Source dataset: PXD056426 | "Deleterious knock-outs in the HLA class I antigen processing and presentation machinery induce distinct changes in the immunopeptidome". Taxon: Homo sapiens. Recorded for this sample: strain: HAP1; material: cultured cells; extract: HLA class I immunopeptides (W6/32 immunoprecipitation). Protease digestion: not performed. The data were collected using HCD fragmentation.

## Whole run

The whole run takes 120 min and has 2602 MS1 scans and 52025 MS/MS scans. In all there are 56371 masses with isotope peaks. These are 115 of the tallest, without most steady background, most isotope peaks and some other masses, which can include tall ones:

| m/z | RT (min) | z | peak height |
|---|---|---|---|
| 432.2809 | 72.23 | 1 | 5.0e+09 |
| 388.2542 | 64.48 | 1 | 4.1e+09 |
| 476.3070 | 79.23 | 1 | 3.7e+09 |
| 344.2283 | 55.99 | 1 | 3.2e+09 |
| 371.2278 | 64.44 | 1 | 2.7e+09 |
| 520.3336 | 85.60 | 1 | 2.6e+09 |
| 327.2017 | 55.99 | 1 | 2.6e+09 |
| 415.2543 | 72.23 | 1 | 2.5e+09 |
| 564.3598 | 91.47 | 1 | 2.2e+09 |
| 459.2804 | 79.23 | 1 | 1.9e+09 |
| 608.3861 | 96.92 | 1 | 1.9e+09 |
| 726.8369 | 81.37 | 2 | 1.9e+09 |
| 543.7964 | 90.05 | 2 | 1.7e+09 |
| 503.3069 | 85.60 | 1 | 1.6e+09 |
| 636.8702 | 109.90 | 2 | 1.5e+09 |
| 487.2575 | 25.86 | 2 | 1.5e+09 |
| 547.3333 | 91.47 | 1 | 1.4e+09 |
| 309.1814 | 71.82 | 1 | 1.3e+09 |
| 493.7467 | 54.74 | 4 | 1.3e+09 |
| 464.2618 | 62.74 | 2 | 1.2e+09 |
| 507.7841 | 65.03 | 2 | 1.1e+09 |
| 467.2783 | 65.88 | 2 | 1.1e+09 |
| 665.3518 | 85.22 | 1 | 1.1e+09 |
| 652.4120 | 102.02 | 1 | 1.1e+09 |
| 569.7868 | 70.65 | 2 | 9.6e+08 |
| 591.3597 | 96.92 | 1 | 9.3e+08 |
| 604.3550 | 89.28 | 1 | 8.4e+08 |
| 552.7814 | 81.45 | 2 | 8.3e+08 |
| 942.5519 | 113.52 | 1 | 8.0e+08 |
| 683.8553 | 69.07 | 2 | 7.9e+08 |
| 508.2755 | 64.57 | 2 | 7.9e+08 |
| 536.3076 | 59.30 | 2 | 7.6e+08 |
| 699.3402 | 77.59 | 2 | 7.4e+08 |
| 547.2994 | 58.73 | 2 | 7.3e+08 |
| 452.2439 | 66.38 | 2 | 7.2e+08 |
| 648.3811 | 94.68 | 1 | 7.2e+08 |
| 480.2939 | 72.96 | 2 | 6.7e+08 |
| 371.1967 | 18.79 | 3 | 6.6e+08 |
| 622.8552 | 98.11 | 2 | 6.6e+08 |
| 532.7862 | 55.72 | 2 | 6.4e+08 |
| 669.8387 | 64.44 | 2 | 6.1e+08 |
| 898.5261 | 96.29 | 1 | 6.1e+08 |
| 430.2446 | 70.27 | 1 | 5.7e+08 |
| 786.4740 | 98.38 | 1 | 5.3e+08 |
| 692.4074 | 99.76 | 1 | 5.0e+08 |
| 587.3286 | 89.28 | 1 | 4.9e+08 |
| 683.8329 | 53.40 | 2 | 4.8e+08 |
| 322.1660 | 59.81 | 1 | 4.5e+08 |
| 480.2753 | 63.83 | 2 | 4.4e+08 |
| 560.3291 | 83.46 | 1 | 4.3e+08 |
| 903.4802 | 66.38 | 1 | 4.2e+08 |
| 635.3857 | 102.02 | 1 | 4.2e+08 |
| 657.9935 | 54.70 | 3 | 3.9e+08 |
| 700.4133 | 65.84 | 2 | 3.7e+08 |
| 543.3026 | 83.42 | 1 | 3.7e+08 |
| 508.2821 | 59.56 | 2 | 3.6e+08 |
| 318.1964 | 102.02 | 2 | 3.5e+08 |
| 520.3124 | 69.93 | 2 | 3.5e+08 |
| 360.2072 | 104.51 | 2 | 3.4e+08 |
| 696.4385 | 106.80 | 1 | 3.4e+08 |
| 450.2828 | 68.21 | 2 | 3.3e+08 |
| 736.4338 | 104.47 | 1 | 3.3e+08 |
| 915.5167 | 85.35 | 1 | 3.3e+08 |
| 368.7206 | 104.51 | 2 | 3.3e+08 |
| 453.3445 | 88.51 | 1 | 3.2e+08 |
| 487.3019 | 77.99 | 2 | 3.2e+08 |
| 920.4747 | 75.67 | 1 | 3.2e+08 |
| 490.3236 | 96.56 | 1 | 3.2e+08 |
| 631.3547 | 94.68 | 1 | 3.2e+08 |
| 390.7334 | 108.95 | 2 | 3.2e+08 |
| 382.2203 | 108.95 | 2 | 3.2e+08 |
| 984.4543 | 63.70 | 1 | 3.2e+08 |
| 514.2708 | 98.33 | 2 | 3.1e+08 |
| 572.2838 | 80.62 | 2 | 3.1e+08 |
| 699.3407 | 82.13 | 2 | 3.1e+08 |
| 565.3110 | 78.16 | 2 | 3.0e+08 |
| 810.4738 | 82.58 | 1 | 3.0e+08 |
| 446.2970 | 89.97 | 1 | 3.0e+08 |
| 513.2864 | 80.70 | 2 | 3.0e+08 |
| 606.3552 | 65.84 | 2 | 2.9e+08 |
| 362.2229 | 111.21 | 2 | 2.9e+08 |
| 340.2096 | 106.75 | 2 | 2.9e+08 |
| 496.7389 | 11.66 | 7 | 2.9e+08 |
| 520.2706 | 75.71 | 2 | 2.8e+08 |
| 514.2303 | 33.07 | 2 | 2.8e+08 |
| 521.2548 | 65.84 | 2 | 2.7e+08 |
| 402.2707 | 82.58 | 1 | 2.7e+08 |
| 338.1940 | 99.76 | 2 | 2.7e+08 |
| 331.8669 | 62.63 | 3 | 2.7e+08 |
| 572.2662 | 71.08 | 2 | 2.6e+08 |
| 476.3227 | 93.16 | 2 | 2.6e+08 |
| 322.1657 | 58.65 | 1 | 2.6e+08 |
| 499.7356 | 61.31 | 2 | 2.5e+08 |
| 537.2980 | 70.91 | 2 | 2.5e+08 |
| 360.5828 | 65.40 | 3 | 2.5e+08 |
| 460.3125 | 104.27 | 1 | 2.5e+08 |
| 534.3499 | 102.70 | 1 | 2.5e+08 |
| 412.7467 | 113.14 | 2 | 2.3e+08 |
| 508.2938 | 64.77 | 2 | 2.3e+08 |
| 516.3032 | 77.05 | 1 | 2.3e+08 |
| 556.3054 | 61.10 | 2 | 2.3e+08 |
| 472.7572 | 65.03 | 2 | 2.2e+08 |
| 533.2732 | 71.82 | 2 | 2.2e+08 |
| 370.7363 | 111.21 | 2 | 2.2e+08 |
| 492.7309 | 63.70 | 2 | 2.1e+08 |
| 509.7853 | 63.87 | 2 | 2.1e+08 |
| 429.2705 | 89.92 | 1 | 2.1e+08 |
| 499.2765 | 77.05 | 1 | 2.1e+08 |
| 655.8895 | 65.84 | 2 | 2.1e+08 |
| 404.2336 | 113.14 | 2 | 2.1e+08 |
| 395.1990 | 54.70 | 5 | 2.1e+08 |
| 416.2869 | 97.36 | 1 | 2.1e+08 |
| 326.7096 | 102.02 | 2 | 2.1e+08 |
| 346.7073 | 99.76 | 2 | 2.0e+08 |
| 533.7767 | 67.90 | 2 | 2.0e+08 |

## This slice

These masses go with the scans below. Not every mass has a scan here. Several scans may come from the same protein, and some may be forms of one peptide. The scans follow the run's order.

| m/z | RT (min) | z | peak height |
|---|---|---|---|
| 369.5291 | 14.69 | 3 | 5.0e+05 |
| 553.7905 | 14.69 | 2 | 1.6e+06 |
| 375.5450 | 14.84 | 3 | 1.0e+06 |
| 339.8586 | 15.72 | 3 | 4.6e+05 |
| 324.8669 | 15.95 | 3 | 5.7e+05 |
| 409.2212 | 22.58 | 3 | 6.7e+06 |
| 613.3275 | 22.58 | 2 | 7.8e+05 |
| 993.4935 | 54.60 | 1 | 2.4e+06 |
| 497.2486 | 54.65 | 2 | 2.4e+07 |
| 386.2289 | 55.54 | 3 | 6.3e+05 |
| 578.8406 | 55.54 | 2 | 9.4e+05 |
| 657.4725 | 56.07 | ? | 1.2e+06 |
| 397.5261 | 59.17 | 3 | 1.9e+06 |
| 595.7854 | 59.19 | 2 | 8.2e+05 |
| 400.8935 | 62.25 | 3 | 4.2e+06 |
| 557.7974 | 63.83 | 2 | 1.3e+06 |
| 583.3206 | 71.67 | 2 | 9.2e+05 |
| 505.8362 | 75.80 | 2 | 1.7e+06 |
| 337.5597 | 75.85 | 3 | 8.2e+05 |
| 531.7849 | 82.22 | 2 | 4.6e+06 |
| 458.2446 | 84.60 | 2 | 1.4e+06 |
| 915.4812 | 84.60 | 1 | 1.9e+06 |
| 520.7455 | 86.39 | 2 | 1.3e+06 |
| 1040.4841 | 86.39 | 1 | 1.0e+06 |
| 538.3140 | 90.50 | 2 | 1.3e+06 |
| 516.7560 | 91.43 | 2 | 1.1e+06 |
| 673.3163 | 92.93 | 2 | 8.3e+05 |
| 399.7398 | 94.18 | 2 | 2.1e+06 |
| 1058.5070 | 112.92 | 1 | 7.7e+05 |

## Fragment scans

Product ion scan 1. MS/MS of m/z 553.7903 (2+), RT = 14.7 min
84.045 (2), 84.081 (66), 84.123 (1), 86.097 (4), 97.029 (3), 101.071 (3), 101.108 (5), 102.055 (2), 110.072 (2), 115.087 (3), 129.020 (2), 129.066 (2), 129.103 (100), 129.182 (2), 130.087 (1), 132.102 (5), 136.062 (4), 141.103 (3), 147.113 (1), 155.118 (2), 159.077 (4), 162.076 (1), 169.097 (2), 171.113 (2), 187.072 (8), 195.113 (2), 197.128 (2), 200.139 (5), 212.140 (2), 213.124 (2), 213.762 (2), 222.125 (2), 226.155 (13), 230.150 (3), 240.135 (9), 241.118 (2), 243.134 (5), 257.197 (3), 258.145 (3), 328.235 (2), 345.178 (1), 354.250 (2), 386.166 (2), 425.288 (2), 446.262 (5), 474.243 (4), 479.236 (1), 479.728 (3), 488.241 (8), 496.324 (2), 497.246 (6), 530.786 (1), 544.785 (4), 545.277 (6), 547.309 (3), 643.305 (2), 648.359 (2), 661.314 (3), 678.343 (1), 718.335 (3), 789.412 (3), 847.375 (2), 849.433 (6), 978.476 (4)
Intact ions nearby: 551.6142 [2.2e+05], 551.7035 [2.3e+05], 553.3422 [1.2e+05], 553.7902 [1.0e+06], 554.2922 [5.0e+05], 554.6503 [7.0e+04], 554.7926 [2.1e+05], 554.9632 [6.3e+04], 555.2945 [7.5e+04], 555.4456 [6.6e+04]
Potential peptides:
1) KESNTTKGEL: 0.99
Fragment annotation:
| m/z | ion |
|---|---|
| 132.102 | y1 |
| 446.262 | y4 |
| 547.309 | y5 |
| 648.359 | y6 |
| 849.433 | y8 |
| 978.476 | y9 |
| 258.145 | b2 |
| 345.178 | b3 |
| 661.314 | b6 |
| 789.412 | b7 |
| 488.241 | b9²⁺ |
| 243.134 | y2-H2O |
| 240.135 | b2-H2O |
| 241.118 | b2-NH3 |
| 643.305 | b6-H2O |
| 479.236 | b9-H2O²⁺ |
| 479.728 | b9-NH3²⁺ |
| 101.108 | a1 |
| 230.150 | a2 |
| 544.785 | parent-H2O²⁺ |
| 545.277 | parent-NH3²⁺ |
| 84.045 | Imm-E-H2O |
| 84.081 | Imm-K-NH3 |
| 86.097 | Imm-L/I |
| 102.055 | Imm-E |

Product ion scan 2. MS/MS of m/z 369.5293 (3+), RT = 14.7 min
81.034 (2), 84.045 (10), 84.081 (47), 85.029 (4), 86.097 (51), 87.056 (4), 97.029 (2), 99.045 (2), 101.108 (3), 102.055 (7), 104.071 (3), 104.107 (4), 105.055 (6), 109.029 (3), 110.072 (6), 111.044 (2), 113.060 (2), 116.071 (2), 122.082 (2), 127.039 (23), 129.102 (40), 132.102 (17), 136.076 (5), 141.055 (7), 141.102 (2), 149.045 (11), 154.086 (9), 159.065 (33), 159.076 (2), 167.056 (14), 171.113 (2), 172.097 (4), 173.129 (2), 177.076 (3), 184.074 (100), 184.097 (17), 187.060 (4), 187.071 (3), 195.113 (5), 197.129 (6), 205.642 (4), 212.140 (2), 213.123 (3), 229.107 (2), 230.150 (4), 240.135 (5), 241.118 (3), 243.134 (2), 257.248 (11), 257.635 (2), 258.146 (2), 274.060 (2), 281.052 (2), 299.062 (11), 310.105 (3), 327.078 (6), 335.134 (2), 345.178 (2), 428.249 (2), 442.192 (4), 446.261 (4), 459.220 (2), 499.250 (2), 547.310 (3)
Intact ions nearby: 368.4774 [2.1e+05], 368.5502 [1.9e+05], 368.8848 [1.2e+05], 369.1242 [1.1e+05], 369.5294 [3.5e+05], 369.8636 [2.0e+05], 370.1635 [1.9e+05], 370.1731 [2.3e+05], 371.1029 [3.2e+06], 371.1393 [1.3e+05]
The same neutral mass as scan 1, in a different charge state and at about the same time. Recurring here: that scan's b2, b3, y1, y4 and y5.
Potential peptides:
1) KESNTTKGEL: 0.99
Fragment annotation:
| m/z | ion |
|---|---|
| 132.102 | y1 |
| 446.261 | y4 |
| 547.310 | y5 |
| 258.146 | b2 |
| 345.178 | b3 |
| 459.220 | b4 |
| 243.134 | y2-H2O |
| 428.249 | y4-H2O |
| 240.135 | b2-H2O |
| 241.118 | b2-NH3 |
| 442.192 | b4-NH3 |
| 101.108 | a1 |
| 230.150 | a2 |
| 84.045 | Imm-E-H2O |
| 84.081 | Imm-K-NH3 |
| 86.097 | Imm-L/I |
| 87.056 | Imm-N |
| 102.055 | Imm-E |

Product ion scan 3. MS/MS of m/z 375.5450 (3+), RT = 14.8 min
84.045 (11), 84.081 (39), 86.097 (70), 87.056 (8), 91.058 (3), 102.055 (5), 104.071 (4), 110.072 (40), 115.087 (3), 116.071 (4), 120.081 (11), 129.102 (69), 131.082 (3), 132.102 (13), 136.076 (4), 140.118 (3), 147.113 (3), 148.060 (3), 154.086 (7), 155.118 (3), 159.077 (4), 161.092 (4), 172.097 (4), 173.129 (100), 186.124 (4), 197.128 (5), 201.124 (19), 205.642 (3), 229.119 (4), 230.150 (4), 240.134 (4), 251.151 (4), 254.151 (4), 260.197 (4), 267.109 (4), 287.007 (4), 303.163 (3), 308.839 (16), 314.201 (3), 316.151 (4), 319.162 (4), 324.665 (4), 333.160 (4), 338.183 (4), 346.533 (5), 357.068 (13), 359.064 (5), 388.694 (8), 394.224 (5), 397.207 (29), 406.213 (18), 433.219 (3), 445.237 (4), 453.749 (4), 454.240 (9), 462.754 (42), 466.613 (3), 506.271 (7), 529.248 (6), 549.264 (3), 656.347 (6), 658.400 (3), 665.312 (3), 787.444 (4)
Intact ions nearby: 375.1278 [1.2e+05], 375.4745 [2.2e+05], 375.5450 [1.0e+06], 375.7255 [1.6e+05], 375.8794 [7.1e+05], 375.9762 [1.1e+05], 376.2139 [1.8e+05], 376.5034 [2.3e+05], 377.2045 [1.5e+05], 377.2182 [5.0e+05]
Potential peptides:
1) SLHERNQKL: 0.99
Fragment annotation:
| m/z | ion |
|---|---|
| 132.102 | y1 |
| 260.197 | y2 |
| 658.400 | y5 |
| 787.444 | y6 |
| 394.224 | y6²⁺ |
| 462.754 | y7²⁺ |
| 308.839 | y7³⁺ |
| 346.533 | y8³⁺ |
| 201.124 | b2 |
| 338.183 | b3 |
| 433.219 | b7²⁺ |
| 453.749 | y7-H2O²⁺ |
| 454.240 | y7-NH3²⁺ |
| 303.163 | b5-H2O²⁺ |
| 173.129 | a2 |
| 251.151 | internal LH |
| 267.109 | internal HE |
| 84.045 | Imm-E-H2O |
| 84.081 | Imm-K-NH3 |
| 86.097 | Imm-L/I |
| 87.056 | Imm-N |
| 102.055 | Imm-E |
| 110.072 | Imm-H |

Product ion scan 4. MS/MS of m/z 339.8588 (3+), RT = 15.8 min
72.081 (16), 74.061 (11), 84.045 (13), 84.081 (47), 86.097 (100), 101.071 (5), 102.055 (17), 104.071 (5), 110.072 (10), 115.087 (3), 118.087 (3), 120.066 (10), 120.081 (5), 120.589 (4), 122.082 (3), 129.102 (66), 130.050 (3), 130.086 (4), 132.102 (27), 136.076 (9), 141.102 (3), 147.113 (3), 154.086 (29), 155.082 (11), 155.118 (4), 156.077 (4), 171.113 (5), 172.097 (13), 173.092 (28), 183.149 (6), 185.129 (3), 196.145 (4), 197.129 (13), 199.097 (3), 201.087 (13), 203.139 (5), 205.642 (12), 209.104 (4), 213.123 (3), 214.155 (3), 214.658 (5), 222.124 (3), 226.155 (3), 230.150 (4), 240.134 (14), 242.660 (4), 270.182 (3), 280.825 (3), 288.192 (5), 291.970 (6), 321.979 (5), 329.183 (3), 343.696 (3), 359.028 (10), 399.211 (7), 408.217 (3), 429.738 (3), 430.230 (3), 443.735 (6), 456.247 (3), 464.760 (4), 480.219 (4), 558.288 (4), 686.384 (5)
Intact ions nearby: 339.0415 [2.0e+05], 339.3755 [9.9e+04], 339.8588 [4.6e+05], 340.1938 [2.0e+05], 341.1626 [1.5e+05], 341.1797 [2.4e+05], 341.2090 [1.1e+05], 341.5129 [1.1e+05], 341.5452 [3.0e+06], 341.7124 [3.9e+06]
Potential peptides:
1) AEKQTKEAL: 0.99
Fragment annotation:
| m/z | ion |
|---|---|
| 132.102 | y1 |
| 203.139 | y2 |
| 201.087 | b2 |
| 329.183 | b3 |
| 558.288 | b5 |
| 686.384 | b6 |
| 343.696 | b6²⁺ |
| 408.217 | b7²⁺ |
| 443.735 | b8²⁺ |
| 185.129 | y2-H2O |
| 464.760 | y8-H2O²⁺ |
| 399.211 | b7-H2O²⁺ |
| 173.092 | a2 |
| 430.230 | internal TKEA |
| 74.061 | Imm-T |
| 84.045 | Imm-E-H2O |
| 84.081 | Imm-K-NH3 |
| 86.097 | Imm-L/I |
| 101.071 | Imm-Q |
| 102.055 | Imm-E |

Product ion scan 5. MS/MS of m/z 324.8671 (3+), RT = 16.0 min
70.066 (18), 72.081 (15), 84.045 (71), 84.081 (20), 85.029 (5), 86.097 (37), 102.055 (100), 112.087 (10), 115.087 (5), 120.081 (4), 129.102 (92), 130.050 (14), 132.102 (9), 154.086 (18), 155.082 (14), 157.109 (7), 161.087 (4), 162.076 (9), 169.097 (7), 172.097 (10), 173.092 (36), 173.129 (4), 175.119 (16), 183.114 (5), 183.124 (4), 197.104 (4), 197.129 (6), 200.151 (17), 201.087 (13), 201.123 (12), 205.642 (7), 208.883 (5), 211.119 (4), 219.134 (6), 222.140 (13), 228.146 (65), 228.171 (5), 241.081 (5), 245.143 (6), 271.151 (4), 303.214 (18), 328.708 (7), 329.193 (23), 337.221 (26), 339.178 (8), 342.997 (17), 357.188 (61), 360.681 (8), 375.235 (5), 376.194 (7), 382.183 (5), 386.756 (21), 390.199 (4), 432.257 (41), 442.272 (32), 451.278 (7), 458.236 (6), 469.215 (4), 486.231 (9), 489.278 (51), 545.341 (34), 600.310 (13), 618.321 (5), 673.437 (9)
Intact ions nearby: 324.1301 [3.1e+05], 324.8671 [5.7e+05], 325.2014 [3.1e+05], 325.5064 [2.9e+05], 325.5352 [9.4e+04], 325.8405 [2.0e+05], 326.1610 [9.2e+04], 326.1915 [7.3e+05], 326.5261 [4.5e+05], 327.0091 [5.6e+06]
Potential peptides:
1) AEVKIEKR: 0.99
Fragment annotation:
| m/z | ion |
|---|---|
| 175.119 | y1 |
| 303.214 | y2 |
| 432.257 | y3 |
| 545.341 | y4 |
| 673.437 | y5 |
| 337.221 | y5²⁺ |
| 386.756 | y6²⁺ |
| 451.278 | y7²⁺ |
| 201.087 | b2 |
| 157.109 | y1-H2O |
| 328.708 | y5-NH3²⁺ |
| 442.272 | y7-H2O²⁺ |
| 173.092 | a2 |
| 72.081 | Imm-V |
| 84.045 | Imm-E-H2O |
| 84.081 | Imm-K-NH3 |
| 86.097 | Imm-L/I |
| 102.055 | Imm-E |
| 112.087 | Imm-R-NH3 |

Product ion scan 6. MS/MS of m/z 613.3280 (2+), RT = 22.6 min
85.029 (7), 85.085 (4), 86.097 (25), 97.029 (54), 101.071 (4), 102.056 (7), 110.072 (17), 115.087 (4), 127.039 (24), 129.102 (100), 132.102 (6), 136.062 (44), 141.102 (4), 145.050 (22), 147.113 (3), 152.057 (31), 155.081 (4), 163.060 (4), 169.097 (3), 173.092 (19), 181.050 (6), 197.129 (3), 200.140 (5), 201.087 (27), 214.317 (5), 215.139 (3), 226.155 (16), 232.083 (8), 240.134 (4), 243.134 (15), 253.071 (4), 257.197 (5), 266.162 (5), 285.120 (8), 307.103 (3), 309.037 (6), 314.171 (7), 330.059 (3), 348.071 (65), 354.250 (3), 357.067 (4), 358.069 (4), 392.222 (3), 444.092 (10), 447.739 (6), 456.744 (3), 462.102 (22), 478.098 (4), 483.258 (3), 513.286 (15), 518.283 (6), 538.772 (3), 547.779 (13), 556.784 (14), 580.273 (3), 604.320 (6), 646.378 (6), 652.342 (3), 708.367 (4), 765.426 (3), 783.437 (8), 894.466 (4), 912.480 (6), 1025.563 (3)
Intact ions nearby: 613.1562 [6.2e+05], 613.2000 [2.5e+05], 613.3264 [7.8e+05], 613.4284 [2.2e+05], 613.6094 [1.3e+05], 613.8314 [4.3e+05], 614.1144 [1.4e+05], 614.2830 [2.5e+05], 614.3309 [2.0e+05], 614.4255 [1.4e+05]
Potential peptides:
1) AEIEHKKEEL: 0.99
Fragment annotation:
| m/z | ion |
|---|---|
| 132.102 | y1 |
| 518.283 | y4 |
| 646.378 | y5 |
| 783.437 | y6 |
| 392.222 | y6²⁺ |
| 912.480 | y7 |
| 456.744 | y7²⁺ |
| 1025.563 | y8 |
| 513.286 | y8²⁺ |
| 201.087 | b2 |
| 314.171 | b3 |
| 580.273 | b5 |
| 708.367 | b6 |
| 483.258 | b8²⁺ |
| 547.779 | b9²⁺ |
| 243.134 | y2-H2O |
| 765.426 | y6-H2O |
| 894.466 | y7-H2O |
| 447.739 | y7-H2O²⁺ |
| 538.772 | b9-H2O²⁺ |
| 173.092 | a2 |
| 604.320 | parent-H2O²⁺ |
| 86.097 | Imm-L/I |
| 102.056 | Imm-E |
| 110.072 | Imm-H |

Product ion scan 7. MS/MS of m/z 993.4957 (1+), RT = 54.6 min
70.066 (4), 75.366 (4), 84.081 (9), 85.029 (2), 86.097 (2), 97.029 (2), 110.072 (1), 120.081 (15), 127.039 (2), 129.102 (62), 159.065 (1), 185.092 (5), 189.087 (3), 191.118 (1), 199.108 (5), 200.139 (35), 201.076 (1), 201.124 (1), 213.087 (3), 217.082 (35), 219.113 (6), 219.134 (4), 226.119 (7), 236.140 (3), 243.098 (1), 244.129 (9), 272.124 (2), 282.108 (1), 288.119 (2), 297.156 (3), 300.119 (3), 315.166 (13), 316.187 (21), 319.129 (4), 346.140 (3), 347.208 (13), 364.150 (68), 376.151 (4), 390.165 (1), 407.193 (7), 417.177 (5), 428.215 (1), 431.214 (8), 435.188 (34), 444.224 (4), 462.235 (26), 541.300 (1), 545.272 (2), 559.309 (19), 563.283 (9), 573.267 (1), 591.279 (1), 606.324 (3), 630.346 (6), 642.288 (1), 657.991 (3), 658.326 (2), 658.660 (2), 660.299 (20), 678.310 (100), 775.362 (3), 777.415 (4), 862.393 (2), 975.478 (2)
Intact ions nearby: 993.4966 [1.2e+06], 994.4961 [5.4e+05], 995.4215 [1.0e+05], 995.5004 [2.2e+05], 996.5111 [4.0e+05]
Potential peptides:
1) SEFAKDPSL: 0.99
Fragment annotation:
| m/z | ion |
|---|---|
| 219.134 | y2 |
| 316.187 | y3 |
| 431.214 | y4 |
| 559.309 | y5 |
| 630.346 | y6 |
| 777.415 | y7 |
| 217.082 | b2 |
| 364.150 | b3 |
| 435.188 | b4 |
| 563.283 | b5 |
| 678.310 | b6 |
| 775.362 | b7 |
| 862.393 | b8 |
| 201.124 | y2-H2O |
| 541.300 | y5-H2O |
| 417.177 | b4-H2O |
| 545.272 | b5-H2O |
| 660.299 | b6-H2O |
| 189.087 | a2 |
| 407.193 | a4 |
| 975.478 | parent-H2O |
| 185.092 | internal PS |
| 191.118 | internal FA-CO |
| 200.139 | internal AK |
| 213.087 | internal DP |
| 219.113 | internal FA |
| 244.129 | internal KD |
| 282.108 | internal DPS-H2O |
| 300.119 | internal DPS |
| 315.166 | internal AKD |
| 347.208 | internal FAK |
| 428.215 | internal KDPS |
| 462.235 | internal FAKD |
| 70.066 | Imm-P |
| 84.081 | Imm-K-NH3 |
| 86.097 | Imm-L/I |
| 120.081 | Imm-F |

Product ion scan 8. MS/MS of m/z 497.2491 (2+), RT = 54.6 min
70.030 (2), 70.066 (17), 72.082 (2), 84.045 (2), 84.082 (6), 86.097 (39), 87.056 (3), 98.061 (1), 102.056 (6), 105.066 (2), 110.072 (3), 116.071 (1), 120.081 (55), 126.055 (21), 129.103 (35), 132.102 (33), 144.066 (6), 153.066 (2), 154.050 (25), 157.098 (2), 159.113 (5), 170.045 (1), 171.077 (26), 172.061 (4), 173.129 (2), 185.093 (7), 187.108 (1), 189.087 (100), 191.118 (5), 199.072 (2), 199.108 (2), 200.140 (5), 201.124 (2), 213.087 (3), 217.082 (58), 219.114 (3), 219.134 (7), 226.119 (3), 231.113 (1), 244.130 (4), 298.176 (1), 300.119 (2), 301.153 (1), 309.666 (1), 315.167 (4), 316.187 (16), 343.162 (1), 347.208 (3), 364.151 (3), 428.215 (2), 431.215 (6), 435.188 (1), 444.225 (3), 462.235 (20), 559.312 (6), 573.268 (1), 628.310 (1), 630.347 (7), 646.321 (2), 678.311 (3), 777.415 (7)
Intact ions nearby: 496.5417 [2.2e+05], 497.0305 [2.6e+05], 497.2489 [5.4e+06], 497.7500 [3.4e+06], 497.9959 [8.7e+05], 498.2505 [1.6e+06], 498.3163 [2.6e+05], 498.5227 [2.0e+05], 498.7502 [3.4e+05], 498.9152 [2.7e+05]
Same neutral mass as scan 7, at another charge and at about the same time. The peaks in common include that scan's b4, b6, y2, y3, y4, y5, y6 and y7.
Potential peptides:
1) SEFAKDPSL: 0.99
Fragment annotation:
| m/z | ion |
|---|---|
| 132.102 | y1 |
| 219.134 | y2 |
| 316.187 | y3 |
| 431.215 | y4 |
| 559.312 | y5 |
| 630.347 | y6 |
| 777.415 | y7 |
| 217.082 | b2 |
| 364.151 | b3 |
| 435.188 | b4 |
| 678.311 | b6 |
| 201.124 | y2-H2O |
| 298.176 | y3-H2O |
| 199.072 | b2-H2O |
| 189.087 | a2 |
| 157.098 | internal PS-CO |
| 185.093 | internal PS |
| 191.118 | internal FA-CO |
| 200.140 | internal AK |
| 213.087 | internal DP |
| 219.114 | internal FA |
| 244.130 | internal KD |
| 300.119 | internal DPS |
| 315.167 | internal AKD |
| 347.208 | internal FAK |
| 428.215 | internal KDPS |
| 462.235 | internal FAKD |
| 70.066 | Imm-P |
| 84.045 | Imm-E-H2O |
| 84.082 | Imm-K-NH3 |
| 86.097 | Imm-L/I |
| 102.056 | Imm-E |
| 120.081 | Imm-F |

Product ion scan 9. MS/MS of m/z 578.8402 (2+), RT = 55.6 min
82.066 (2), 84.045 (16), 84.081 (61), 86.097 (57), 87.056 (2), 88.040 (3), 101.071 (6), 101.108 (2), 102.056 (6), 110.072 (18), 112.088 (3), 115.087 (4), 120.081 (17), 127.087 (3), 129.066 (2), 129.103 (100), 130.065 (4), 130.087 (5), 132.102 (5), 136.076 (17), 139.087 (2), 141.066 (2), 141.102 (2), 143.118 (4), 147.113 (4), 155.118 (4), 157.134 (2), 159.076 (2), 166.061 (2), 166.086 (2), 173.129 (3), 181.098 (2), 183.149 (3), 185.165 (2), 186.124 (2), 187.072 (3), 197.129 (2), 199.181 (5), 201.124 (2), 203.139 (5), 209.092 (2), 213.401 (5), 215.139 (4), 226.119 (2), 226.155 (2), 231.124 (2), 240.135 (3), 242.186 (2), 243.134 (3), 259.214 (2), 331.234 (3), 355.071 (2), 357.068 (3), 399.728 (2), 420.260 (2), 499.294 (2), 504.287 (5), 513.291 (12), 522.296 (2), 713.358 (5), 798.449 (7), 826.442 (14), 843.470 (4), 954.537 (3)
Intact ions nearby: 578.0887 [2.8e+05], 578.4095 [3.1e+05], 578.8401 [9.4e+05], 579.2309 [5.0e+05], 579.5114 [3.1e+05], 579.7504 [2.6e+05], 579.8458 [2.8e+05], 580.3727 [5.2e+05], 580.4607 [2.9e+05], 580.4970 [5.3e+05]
Potential peptides:
1) GELREQLKAL: 0.98
Fragment annotation:
| m/z | ion |
|---|---|
| 132.102 | y1 |
| 203.139 | y2 |
| 331.234 | y3 |
| 187.072 | b2 |
| 713.358 | b6 |
| 826.442 | b7 |
| 954.537 | b8 |
| 513.291 | b9²⁺ |
| 420.260 | y7-H2O²⁺ |
| 504.287 | b9-H2O²⁺ |
| 159.076 | a2 |
| 798.449 | a7 |
| 84.045 | Imm-E-H2O |
| 84.081 | Imm-K-NH3 |
| 86.097 | Imm-L/I |
| 101.071 | Imm-Q |
| 101.108 | Imm-K |
| 102.056 | Imm-E |
| 112.088 | Imm-R-NH3 |

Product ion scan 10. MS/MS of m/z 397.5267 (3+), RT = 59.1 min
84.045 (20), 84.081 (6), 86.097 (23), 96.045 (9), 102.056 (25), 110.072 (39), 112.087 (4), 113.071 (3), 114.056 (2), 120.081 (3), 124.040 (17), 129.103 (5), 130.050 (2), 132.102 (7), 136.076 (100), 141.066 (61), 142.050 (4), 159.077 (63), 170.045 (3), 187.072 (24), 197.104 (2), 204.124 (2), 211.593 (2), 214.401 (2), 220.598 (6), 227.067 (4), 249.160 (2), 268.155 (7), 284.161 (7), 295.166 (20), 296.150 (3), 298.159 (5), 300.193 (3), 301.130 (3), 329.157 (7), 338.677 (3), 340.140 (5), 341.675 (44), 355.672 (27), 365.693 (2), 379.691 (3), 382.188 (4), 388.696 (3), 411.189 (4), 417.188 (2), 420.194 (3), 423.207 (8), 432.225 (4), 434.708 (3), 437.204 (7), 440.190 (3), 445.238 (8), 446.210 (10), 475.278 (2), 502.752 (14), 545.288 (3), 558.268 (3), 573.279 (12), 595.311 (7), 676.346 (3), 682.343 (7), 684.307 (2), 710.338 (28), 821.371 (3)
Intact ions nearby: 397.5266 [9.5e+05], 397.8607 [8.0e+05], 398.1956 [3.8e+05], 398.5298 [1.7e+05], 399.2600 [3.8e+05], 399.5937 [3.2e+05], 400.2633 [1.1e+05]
Potential peptides:
1) GEDGRPFHYL: 0.99
Fragment annotation:
| m/z | ion |
|---|---|
| 132.102 | y1 |
| 295.166 | y2 |
| 432.225 | y3 |
| 676.346 | y5 |
| 338.677 | y5²⁺ |
| 445.238 | y7²⁺ |
| 502.752 | y8²⁺ |
| 187.072 | b2 |
| 558.268 | y9-H2O²⁺ |
| 440.190 | b8-NH3²⁺ |
| 159.077 | a2 |
| 301.130 | internal HY |
| 329.157 | internal DGR |
| 382.188 | internal PFH |
| 84.045 | Imm-E-H2O |
| 86.097 | Imm-L/I |
| 102.056 | Imm-E |
| 110.072 | Imm-H |
| 112.087 | Imm-R-NH3 |
| 120.081 | Imm-F |
| 136.076 | Imm-Y |

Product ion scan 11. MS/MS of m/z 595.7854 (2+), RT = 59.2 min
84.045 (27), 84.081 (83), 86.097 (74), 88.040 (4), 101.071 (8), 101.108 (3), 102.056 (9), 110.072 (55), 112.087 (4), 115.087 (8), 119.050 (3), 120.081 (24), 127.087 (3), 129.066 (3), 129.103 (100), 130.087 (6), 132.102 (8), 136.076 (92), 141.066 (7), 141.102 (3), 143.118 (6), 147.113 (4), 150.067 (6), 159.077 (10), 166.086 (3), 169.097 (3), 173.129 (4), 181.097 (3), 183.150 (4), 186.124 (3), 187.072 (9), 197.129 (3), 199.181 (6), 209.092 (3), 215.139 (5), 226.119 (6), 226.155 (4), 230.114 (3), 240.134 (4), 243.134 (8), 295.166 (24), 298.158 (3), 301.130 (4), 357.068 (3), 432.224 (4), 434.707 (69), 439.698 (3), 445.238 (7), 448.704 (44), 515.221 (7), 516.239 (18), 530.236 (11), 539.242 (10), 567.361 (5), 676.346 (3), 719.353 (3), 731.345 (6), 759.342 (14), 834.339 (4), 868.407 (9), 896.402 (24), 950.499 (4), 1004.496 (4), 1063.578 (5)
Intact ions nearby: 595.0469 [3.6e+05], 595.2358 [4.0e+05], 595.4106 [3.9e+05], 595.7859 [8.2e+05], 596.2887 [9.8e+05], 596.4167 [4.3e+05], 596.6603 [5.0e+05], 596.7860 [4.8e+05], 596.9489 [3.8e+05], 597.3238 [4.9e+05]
The same neutral mass as scan 10, at another charge and at about the same time. Shared peaks include that scan's b2, y1, y2, y3, y5 and y7²⁺.
Potential peptides:
1) GEDGRPFHYL: 0.99
Fragment annotation:
| m/z | ion |
|---|---|
| 132.102 | y1 |
| 295.166 | y2 |
| 432.224 | y3 |
| 676.346 | y5 |
| 445.238 | y7²⁺ |
| 1004.496 | y8 |
| 187.072 | b2 |
| 515.221 | b5 |
| 759.342 | b7 |
| 896.402 | b8 |
| 448.704 | b8²⁺ |
| 530.236 | b9²⁺ |
| 439.698 | b8-H2O²⁺ |
| 159.077 | a2 |
| 731.345 | a7 |
| 868.407 | a8 |
| 301.130 | internal HY |
| 84.045 | Imm-E-H2O |
| 86.097 | Imm-L/I |
| 88.040 | Imm-D |
| 102.056 | Imm-E |
| 110.072 | Imm-H |
| 112.087 | Imm-R-NH3 |
| 120.081 | Imm-F |
| 136.076 | Imm-Y |

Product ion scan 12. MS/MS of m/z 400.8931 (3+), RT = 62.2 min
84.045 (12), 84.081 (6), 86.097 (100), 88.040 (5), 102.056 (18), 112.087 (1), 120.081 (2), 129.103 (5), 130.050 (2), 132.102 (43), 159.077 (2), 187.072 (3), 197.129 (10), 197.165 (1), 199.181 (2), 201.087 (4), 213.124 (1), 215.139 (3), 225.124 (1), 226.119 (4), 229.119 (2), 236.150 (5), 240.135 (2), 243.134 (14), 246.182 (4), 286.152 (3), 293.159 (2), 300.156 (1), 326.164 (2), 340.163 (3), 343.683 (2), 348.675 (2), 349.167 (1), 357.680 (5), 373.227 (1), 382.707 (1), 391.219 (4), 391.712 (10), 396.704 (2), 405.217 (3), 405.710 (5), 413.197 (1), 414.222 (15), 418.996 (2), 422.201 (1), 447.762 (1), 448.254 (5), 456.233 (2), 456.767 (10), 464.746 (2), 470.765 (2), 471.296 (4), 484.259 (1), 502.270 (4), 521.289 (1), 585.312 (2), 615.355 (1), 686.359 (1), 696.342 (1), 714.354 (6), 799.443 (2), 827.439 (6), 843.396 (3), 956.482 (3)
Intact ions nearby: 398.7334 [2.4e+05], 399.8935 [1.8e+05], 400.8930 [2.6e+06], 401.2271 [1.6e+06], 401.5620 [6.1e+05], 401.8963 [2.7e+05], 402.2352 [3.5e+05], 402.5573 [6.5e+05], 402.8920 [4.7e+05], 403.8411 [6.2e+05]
Potential peptides:
1) REKGNEILEL: 0.95
Fragment annotation:
| m/z | ion |
|---|---|
| 132.102 | y1 |
| 286.152 | b2 |
| 585.312 | b5 |
| 293.159 | b5²⁺ |
| 714.354 | b6 |
| 357.680 | b6²⁺ |
| 827.439 | b7 |
| 414.222 | b7²⁺ |
| 470.765 | b8²⁺ |
| 243.134 | y2-H2O |
| 696.342 | b6-H2O |
| 348.675 | b6-H2O²⁺ |
| 349.167 | b6-NH3²⁺ |
| 405.217 | b7-H2O²⁺ |
| 405.710 | b7-NH3²⁺ |
| 686.359 | a6 |
| 799.443 | a7 |
| 84.045 | Imm-E-H2O |
| 84.081 | Imm-K-NH3 |
| 86.097 | Imm-L/I |
| 102.056 | Imm-E |
| 112.087 | Imm-R-NH3 |

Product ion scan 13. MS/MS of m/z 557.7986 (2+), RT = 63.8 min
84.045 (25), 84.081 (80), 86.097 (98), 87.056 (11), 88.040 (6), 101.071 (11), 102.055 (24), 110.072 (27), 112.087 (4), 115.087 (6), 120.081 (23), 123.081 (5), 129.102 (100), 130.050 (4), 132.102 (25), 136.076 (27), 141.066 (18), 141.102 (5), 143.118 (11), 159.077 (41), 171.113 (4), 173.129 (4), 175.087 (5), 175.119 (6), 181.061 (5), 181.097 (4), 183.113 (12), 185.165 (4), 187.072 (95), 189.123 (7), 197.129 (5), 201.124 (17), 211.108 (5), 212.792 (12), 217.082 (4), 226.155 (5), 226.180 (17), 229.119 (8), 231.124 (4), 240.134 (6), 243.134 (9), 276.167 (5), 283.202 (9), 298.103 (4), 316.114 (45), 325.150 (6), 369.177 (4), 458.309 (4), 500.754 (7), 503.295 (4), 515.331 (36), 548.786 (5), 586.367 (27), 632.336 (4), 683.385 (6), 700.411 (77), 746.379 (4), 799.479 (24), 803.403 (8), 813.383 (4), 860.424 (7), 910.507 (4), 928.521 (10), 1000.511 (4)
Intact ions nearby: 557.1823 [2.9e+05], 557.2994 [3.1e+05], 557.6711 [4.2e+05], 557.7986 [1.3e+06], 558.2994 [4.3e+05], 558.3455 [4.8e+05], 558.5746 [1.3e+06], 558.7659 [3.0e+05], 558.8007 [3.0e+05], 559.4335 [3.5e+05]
Potential peptides:
1) GEEVNAGRIGL: 0.99
Fragment annotation:
| m/z | ion |
|---|---|
| 132.102 | y1 |
| 189.123 | y2 |
| 458.309 | y4 |
| 515.331 | y5 |
| 586.367 | y6 |
| 700.411 | y7 |
| 799.479 | y8 |
| 928.521 | y9 |
| 187.072 | b2 |
| 316.114 | b3 |
| 813.383 | b8 |
| 171.113 | y2-H2O |
| 683.385 | y7-NH3 |
| 910.507 | y9-H2O |
| 298.103 | b3-H2O |
| 159.077 | a2 |
| 548.786 | parent-H2O²⁺ |
| 201.124 | internal EV-CO |
| 211.108 | internal EV-H2O |
| 229.119 | internal EV |
| 84.045 | Imm-E-H2O |
| 86.097 | Imm-L/I |
| 87.056 | Imm-N |
| 102.055 | Imm-E |
| 112.087 | Imm-R-NH3 |

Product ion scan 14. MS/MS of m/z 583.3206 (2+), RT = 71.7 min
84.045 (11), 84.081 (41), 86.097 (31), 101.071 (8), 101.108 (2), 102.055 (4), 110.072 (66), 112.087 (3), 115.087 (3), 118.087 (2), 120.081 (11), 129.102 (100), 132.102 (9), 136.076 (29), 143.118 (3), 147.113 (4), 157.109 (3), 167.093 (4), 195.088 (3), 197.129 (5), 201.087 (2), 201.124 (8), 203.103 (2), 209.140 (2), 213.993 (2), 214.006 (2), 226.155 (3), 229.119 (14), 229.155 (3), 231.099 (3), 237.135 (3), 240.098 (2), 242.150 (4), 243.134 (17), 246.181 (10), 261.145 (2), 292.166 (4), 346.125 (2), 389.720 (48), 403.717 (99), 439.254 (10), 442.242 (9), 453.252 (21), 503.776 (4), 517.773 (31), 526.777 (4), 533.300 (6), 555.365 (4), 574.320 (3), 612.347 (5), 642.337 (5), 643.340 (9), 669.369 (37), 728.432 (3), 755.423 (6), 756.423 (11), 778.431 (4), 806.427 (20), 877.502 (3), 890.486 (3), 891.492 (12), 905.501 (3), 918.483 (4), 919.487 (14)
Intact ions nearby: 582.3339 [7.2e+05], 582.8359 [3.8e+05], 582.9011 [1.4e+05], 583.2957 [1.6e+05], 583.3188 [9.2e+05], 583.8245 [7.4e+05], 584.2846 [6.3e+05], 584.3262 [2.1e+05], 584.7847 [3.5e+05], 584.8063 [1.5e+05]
Potential peptides:
1) RLGDGLGHVEL: 0.99
Fragment annotation:
| m/z | ion |
|---|---|
| 132.102 | y1 |
| 261.145 | y2 |
| 442.242 | b4 |
| 612.347 | b6 |
| 669.369 | b7 |
| 806.427 | b8 |
| 403.717 | b8²⁺ |
| 905.501 | b9 |
| 453.252 | b9²⁺ |
| 517.773 | b10²⁺ |
| 243.134 | y2-H2O |
| 778.431 | a8 |
| 877.502 | a9 |
| 574.320 | parent-H2O²⁺ |
| 167.093 | internal GH-CO |
| 195.088 | internal GH |
| 201.124 | internal VE-CO |
| 209.140 | internal HV-CO |
| 229.119 | internal VE |
| 237.135 | internal HV |
| 84.045 | Imm-E-H2O |
| 86.097 | Imm-L/I |
| 102.055 | Imm-E |
| 110.072 | Imm-H |
| 112.087 | Imm-R-NH3 |

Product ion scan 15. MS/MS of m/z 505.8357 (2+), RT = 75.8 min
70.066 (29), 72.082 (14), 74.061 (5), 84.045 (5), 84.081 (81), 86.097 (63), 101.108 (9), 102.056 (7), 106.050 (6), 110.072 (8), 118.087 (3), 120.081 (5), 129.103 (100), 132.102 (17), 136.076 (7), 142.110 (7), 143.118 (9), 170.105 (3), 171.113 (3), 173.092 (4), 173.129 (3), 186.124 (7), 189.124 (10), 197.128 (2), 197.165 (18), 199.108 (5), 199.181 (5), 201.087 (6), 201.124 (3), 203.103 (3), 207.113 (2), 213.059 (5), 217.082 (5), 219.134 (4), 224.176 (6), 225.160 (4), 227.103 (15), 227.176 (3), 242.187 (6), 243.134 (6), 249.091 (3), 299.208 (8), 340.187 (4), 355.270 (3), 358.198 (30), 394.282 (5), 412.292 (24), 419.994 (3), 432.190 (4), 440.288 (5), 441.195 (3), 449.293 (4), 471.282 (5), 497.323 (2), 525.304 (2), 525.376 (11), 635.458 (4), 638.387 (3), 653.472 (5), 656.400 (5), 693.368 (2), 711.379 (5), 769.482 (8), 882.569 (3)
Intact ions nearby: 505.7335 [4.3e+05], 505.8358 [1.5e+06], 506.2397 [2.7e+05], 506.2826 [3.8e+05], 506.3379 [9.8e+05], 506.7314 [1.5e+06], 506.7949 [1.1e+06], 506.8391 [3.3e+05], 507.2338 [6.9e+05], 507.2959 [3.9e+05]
Potential peptides:
1) KLLGKLPEL: 0.99
Fragment annotation:
| m/z | ion |
|---|---|
| 132.102 | y1 |
| 358.198 | y3 |
| 471.282 | y4 |
| 656.400 | y6 |
| 769.482 | y7 |
| 882.569 | y8 |
| 242.187 | b2 |
| 355.270 | b3 |
| 412.292 | b4 |
| 653.472 | b6 |
| 440.288 | b8²⁺ |
| 243.134 | y2-H2O |
| 340.187 | y3-H2O |
| 638.387 | y6-H2O |
| 224.176 | b2-H2O |
| 225.160 | b2-NH3 |
| 394.282 | b4-H2O |
| 635.458 | b6-H2O |
| 101.108 | a1 |
| 497.323 | parent-NH3²⁺ |
| 299.208 | internal LGK |
| 70.066 | Imm-P |
| 84.045 | Imm-E-H2O |
| 84.081 | Imm-K-NH3 |
| 86.097 | Imm-L/I |
| 102.056 | Imm-E |

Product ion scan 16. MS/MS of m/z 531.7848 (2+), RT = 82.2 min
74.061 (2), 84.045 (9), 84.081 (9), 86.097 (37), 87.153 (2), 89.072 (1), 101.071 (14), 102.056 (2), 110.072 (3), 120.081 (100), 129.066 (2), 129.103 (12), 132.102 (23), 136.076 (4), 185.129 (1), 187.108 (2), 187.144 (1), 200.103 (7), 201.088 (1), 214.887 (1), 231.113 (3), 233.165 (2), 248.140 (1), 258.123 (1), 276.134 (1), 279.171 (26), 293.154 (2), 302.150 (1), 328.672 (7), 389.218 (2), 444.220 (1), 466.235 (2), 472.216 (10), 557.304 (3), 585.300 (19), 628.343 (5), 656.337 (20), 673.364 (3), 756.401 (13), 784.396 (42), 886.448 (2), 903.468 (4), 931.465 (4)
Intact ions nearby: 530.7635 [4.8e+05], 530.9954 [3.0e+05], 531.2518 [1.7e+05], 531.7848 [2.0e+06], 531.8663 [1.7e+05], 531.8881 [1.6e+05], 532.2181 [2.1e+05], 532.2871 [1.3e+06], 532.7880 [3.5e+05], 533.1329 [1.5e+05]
Potential peptides:
1) REGEIAQFL: 0.99
Fragment annotation:
| m/z | ion |
|---|---|
| 132.102 | y1 |
| 279.171 | y2 |
| 472.216 | b4 |
| 585.300 | b5 |
| 293.154 | b5²⁺ |
| 656.337 | b6 |
| 328.672 | b6²⁺ |
| 784.396 | b7 |
| 931.465 | b8 |
| 466.235 | b8²⁺ |
| 389.218 | y3-H2O |
| 444.220 | a4 |
| 557.304 | a5 |
| 628.343 | a6 |
| 756.401 | a7 |
| 903.468 | a8 |
| 185.129 | internal IA |
| 200.103 | internal AQ |
| 248.140 | internal QF-CO |
| 276.134 | internal QF |
| 84.045 | Imm-E-H2O |
| 86.097 | Imm-L/I |
| 101.071 | Imm-Q |
| 102.056 | Imm-E |
| 120.081 | Imm-F |

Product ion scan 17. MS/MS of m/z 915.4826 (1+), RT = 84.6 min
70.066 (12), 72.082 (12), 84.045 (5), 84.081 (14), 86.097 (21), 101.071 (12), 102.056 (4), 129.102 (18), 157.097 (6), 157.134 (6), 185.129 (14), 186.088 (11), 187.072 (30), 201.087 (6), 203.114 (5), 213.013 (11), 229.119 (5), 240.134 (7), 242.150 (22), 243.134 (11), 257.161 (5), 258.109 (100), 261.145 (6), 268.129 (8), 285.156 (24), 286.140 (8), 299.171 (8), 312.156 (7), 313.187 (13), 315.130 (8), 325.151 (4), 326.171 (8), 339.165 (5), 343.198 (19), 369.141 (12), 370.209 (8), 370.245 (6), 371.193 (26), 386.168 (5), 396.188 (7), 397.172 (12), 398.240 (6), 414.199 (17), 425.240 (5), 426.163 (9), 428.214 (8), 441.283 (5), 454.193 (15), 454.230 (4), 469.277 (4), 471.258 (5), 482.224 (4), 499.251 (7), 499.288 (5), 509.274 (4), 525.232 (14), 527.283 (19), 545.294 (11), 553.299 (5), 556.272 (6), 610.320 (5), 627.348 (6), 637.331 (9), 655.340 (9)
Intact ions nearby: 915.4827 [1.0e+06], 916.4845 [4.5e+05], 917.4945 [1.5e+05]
Potential peptides:
1) GEALQGVEL: 0.95
Fragment annotation:
| m/z | ion |
|---|---|
| 261.145 | y2 |
| 545.294 | y5 |
| 187.072 | b2 |
| 258.109 | b3 |
| 371.193 | b4 |
| 499.251 | b5 |
| 556.272 | b6 |
| 655.340 | b7 |
| 243.134 | y2-H2O |
| 527.283 | y5-H2O |
| 482.224 | b5-NH3 |
| 637.331 | b7-H2O |
| 343.198 | a4 |
| 471.258 | a5 |
| 627.348 | a7 |
| 268.129 | internal GVE-H2O |
| 285.156 | internal QGV |
| 286.140 | internal GVE |
| 299.171 | internal LQG |
| 313.187 | internal ALQ |
| 370.209 | internal ALQG |
| 398.240 | internal LQGV |
| 414.199 | internal QGVE |
| 72.082 | Imm-V |
| 84.045 | Imm-E-H2O |
| 86.097 | Imm-L/I |
| 101.071 | Imm-Q |
| 102.056 | Imm-E |

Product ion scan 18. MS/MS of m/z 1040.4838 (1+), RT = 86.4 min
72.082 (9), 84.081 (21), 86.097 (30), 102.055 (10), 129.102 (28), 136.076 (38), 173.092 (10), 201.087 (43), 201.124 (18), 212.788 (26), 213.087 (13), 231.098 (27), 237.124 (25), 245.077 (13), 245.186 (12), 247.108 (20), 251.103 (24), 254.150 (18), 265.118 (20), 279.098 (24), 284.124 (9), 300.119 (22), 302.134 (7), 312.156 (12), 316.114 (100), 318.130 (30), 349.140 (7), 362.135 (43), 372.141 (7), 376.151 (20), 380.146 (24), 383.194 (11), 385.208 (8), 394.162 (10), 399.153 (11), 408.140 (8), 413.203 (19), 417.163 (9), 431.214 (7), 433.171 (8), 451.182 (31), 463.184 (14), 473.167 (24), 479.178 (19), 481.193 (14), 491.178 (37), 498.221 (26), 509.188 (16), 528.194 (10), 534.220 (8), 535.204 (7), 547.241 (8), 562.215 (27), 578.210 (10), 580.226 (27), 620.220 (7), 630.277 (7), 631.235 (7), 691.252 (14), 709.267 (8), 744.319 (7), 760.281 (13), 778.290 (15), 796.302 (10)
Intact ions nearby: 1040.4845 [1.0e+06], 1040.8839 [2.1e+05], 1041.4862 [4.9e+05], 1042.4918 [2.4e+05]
Potential peptides:
1) AEDYTESLL: 0.99
Fragment annotation:
| m/z | ion |
|---|---|
| 245.186 | y2 |
| 201.087 | b2 |
| 316.114 | b3 |
| 479.178 | b4 |
| 580.226 | b5 |
| 709.267 | b6 |
| 796.302 | b7 |
| 562.215 | b5-H2O |
| 691.252 | b6-H2O |
| 778.290 | b7-H2O |
| 173.092 | a2 |
| 451.182 | a4 |
| 300.119 | internal TES-H2O |
| 318.130 | internal TES |
| 362.135 | internal DYT-H2O |
| 376.151 | internal YTE-H2O |
| 380.146 | internal DYT |
| 394.162 | internal YTE |
| 408.140 | internal EDY |
| 431.214 | internal TESL |
| 481.193 | internal YTES |
| 509.188 | internal EDYT |
| 86.097 | Imm-L/I |
| 102.055 | Imm-E |
| 136.076 | Imm-Y |

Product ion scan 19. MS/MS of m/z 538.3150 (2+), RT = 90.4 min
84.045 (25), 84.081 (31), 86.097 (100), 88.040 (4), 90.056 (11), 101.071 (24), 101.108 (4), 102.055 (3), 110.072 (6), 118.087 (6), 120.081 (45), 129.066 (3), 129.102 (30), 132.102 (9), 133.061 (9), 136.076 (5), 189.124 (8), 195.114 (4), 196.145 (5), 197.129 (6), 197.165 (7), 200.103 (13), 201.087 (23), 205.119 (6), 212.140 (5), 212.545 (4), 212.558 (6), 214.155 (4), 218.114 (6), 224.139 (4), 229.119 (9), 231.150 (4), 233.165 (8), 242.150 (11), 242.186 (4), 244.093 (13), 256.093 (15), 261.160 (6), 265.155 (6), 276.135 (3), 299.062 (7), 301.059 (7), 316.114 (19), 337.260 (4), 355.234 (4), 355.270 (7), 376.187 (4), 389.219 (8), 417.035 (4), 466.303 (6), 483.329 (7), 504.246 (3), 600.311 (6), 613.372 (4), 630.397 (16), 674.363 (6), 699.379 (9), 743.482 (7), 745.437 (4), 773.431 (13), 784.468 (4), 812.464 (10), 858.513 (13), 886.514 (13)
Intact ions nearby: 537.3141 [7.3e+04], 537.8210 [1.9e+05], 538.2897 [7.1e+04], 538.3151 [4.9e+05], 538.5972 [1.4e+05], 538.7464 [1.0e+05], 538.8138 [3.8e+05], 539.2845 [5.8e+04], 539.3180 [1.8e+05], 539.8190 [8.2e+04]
Potential peptides:
1) KLLQFLDQA: 0.99
Fragment annotation:
| m/z | ion |
|---|---|
| 90.056 | y1 |
| 218.114 | y2 |
| 242.186 | b2 |
| 355.270 | b3 |
| 483.329 | b4 |
| 630.397 | b5 |
| 743.482 | b6 |
| 858.513 | b7 |
| 200.103 | y2-H2O |
| 201.087 | y2-NH3 |
| 316.114 | y3-NH3 |
| 337.260 | b3-H2O |
| 466.303 | b4-NH3 |
| 233.165 | b4-H2O²⁺ |
| 613.372 | b5-NH3 |
| 101.108 | a1 |
| 214.155 | internal LQ-CO |
| 229.119 | internal LD |
| 242.150 | internal LQ |
| 244.093 | internal DQ |
| 261.160 | internal FL |
| 276.135 | internal QF |
| 355.234 | internal LLQ |
| 376.187 | internal FLD |
| 389.219 | internal LQF |
| 504.246 | internal QFLD |
| 84.045 | Imm-Q-NH3 |
| 84.081 | Imm-K-NH3 |
| 86.097 | Imm-L/I |
| 88.040 | Imm-D |
| 101.071 | Imm-Q |
| 120.081 | Imm-F |

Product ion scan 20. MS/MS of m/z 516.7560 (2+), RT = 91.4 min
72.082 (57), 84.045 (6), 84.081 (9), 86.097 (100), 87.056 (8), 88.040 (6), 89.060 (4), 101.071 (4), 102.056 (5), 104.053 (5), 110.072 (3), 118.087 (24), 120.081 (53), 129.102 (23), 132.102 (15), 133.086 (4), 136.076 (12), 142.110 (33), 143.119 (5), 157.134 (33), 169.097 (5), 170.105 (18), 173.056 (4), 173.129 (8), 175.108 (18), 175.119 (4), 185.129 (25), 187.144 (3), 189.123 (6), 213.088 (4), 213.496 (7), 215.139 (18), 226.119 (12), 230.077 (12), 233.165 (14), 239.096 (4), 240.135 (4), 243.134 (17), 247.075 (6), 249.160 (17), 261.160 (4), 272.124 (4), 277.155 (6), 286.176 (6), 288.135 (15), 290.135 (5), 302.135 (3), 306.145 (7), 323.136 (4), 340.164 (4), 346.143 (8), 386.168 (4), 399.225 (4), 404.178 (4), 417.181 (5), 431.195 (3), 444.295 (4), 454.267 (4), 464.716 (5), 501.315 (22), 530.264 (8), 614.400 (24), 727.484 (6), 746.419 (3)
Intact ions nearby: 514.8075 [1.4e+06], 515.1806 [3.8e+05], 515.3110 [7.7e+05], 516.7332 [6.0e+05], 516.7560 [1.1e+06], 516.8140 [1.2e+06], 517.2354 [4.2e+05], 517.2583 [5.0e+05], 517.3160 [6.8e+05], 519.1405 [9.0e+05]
Potential peptides:
1) ALVDMVNDGV: 0.99
Fragment annotation:
| m/z | ion |
|---|---|
| 118.087 | y1 |
| 175.108 | y2 |
| 290.135 | y3 |
| 404.178 | y4 |
| 185.129 | b2 |
| 399.225 | b4 |
| 530.264 | b5 |
| 272.124 | y3-H2O |
| 386.168 | y4-H2O |
| 157.134 | a2 |
| 346.143 | internal VDM |
| 72.082 | Imm-V |
| 86.097 | Imm-L/I |
| 87.056 | Imm-N |
| 88.040 | Imm-D |
| 104.053 | Imm-M |

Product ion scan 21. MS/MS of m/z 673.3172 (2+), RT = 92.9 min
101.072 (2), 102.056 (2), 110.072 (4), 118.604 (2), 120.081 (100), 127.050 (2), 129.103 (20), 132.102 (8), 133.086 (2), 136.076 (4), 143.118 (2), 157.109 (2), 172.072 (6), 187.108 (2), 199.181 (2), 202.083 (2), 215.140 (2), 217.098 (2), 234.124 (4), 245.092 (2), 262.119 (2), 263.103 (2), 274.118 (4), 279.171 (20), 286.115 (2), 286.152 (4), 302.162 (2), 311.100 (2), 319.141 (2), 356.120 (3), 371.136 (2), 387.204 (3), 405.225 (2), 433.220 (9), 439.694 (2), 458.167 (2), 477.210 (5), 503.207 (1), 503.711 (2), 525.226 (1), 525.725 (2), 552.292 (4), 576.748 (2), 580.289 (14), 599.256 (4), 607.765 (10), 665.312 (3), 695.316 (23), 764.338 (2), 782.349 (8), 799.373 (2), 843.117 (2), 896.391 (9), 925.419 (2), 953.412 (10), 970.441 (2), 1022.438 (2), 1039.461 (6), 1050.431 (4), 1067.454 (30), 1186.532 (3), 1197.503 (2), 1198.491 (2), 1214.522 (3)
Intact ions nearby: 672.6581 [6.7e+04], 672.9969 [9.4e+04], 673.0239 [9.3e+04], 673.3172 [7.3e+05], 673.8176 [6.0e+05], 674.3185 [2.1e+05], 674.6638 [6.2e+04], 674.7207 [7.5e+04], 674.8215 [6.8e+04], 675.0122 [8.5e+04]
Potential peptides:
1) REFFDSNGNFL: 0.99
Fragment annotation:
| m/z | ion |
|---|---|
| 132.102 | y1 |
| 279.171 | y2 |
| 286.152 | b2 |
| 433.220 | b3 |
| 580.289 | b4 |
| 695.316 | b5 |
| 782.349 | b6 |
| 896.391 | b7 |
| 953.412 | b8 |
| 477.210 | b8²⁺ |
| 1067.454 | b9 |
| 1214.522 | b10 |
| 607.765 | b10²⁺ |
| 764.338 | b6-H2O |
| 439.694 | b7-H2O²⁺ |
| 1050.431 | b9-NH3 |
| 525.226 | b9-H2O²⁺ |
| 1197.503 | b10-NH3 |
| 599.256 | b10-NH3²⁺ |
| 405.225 | a3 |
| 552.292 | a4 |
| 925.419 | a8 |
| 1039.461 | a9 |
| 1186.532 | a10 |
| 172.072 | internal NG |
| 202.083 | internal SN |
| 234.124 | internal NF-CO |
| 262.119 | internal NF |
| 263.103 | internal FD |
| 286.115 | internal NGN |
| 319.141 | internal GNF |
| 102.056 | Imm-E |
| 120.081 | Imm-F |

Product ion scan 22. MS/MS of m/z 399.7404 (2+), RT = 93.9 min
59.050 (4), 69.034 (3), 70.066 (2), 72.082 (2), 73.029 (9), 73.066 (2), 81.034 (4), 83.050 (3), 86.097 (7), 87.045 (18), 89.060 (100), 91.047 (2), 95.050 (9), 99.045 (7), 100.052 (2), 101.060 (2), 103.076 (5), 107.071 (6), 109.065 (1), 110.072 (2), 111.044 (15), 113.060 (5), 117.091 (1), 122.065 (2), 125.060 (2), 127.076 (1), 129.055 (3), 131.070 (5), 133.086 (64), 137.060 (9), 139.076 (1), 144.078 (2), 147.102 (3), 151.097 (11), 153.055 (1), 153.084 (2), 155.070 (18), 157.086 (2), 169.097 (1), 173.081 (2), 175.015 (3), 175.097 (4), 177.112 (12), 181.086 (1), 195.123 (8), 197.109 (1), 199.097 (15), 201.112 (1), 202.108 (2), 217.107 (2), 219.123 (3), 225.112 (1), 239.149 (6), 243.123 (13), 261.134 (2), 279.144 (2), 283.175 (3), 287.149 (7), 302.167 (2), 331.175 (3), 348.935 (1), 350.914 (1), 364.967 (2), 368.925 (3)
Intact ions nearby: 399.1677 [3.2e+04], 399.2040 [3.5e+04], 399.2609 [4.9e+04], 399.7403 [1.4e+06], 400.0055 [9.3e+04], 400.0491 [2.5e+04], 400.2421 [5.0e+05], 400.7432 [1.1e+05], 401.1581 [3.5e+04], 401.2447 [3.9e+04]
Potential peptides: unknown

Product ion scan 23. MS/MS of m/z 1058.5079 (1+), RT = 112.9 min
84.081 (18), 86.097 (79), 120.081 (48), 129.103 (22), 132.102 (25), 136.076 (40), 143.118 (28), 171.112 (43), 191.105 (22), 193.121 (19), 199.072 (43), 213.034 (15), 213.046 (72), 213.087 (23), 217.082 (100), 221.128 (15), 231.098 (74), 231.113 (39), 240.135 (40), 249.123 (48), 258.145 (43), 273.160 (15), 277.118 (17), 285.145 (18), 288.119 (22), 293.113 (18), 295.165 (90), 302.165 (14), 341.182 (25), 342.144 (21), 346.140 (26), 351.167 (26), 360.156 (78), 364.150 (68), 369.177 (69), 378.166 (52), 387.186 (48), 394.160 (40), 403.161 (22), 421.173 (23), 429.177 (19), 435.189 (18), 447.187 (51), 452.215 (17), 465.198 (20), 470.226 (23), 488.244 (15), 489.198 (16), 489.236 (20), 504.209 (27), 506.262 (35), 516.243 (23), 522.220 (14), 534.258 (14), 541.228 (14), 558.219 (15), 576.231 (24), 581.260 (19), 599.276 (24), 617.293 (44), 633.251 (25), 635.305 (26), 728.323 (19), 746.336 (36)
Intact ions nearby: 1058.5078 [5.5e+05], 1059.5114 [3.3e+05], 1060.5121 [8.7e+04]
Potential peptides:
1) GLSEFTEYL: 0.99
Fragment annotation:
| m/z | ion |
|---|---|
| 132.102 | y1 |
| 295.165 | y2 |
| 171.112 | b2 |
| 258.145 | b3 |
| 387.186 | b4 |
| 534.258 | b5 |
| 635.305 | b6 |
| 369.177 | b4-H2O |
| 516.243 | b5-H2O |
| 617.293 | b6-H2O |
| 746.336 | b7-H2O |
| 143.118 | a2 |
| 506.262 | a5 |
| 346.140 | internal SEF-H2O |
| 360.156 | internal EFT-H2O |
| 364.150 | internal SEF |
| 378.166 | internal EFT |
| 394.160 | internal TEY |
| 465.198 | internal SEFT |
| 541.228 | internal FTEY |
| 86.097 | Imm-L/I |
| 120.081 | Imm-F |
| 136.076 | Imm-Y |

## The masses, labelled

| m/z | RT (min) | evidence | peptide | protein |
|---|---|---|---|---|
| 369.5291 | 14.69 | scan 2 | KESNTTKGEL | TPR |
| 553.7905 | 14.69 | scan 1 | KESNTTKGEL | TPR |
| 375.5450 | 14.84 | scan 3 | SLHERNQKL | TPR |
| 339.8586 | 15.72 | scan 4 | AEKQTKEAL | ABCF1 |
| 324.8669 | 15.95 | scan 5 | AEVKIEKR | HUWE1 |
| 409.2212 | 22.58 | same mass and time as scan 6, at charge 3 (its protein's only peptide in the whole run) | AEIEHKKEEL | COG1 (rests on one peptide) |
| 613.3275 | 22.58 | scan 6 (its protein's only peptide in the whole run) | AEIEHKKEEL | COG1 (rests on one peptide) |
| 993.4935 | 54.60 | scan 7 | SEFAKDPSL | PRC1 |
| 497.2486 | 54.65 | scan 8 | SEFAKDPSL | PRC1 |
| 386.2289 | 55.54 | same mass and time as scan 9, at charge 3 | GELREQLKAL | BICD2 |
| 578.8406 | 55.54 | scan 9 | GELREQLKAL | BICD2 |
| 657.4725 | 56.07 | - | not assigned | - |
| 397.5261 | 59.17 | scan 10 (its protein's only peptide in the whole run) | GEDGRPFHYL | MRPS9 (rests on one peptide) |
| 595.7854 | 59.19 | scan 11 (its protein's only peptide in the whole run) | GEDGRPFHYL | MRPS9 (rests on one peptide) |
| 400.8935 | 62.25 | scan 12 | REKGNEILEL | TPR |
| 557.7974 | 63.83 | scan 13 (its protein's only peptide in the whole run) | GEEVNAGRIGL | FLVCR1 (or a close relative) (rests on one peptide) |
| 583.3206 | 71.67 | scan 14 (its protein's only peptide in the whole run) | RLGDGLGHVEL | CNTNAP1 (rests on one peptide) |
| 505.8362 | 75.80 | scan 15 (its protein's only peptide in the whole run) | KLLGKLPEL | NR4A2 (rests on one peptide) |
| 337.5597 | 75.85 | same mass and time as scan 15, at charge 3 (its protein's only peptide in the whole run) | KLLGKLPEL | NR4A2 (rests on one peptide) |
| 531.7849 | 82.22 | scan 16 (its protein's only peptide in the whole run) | REGEIAQFL | AIP (rests on one peptide) |
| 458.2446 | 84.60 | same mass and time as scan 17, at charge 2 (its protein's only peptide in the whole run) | GEALQGVEL | TM9SF3 (rests on one peptide) |
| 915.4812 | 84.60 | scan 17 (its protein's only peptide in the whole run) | GEALQGVEL | TM9SF3 (rests on one peptide) |
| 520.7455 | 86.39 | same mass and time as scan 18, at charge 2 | AEDYTESLL | PRC1 |
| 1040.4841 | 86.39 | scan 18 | AEDYTESLL | PRC1 |
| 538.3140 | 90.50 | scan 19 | KLLQFLDQA | INTS1 |
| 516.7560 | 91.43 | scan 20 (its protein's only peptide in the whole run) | ALVDMVNDGV | GSTP1 (rests on one peptide) |
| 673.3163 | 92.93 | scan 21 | REFFDSNGNFL | NGRN |
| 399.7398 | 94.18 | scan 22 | not assigned | - |
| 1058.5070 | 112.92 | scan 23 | GLSEFTEYL | MAP1B |

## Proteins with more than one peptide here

- Scans 1, 2, 3 and 12: 3 peptides of Nucleoprotein TPR (TPR, P12270). These scans cover residues 153-162, 213-222 and 741-749 of its 2363 residues.
- Scans 7, 8 and 18: 2 peptides of Protein regulator of cytokinesis 1 (PRC1, O43663). These scans cover residues 323-331 and 580-588 of its 620 residues.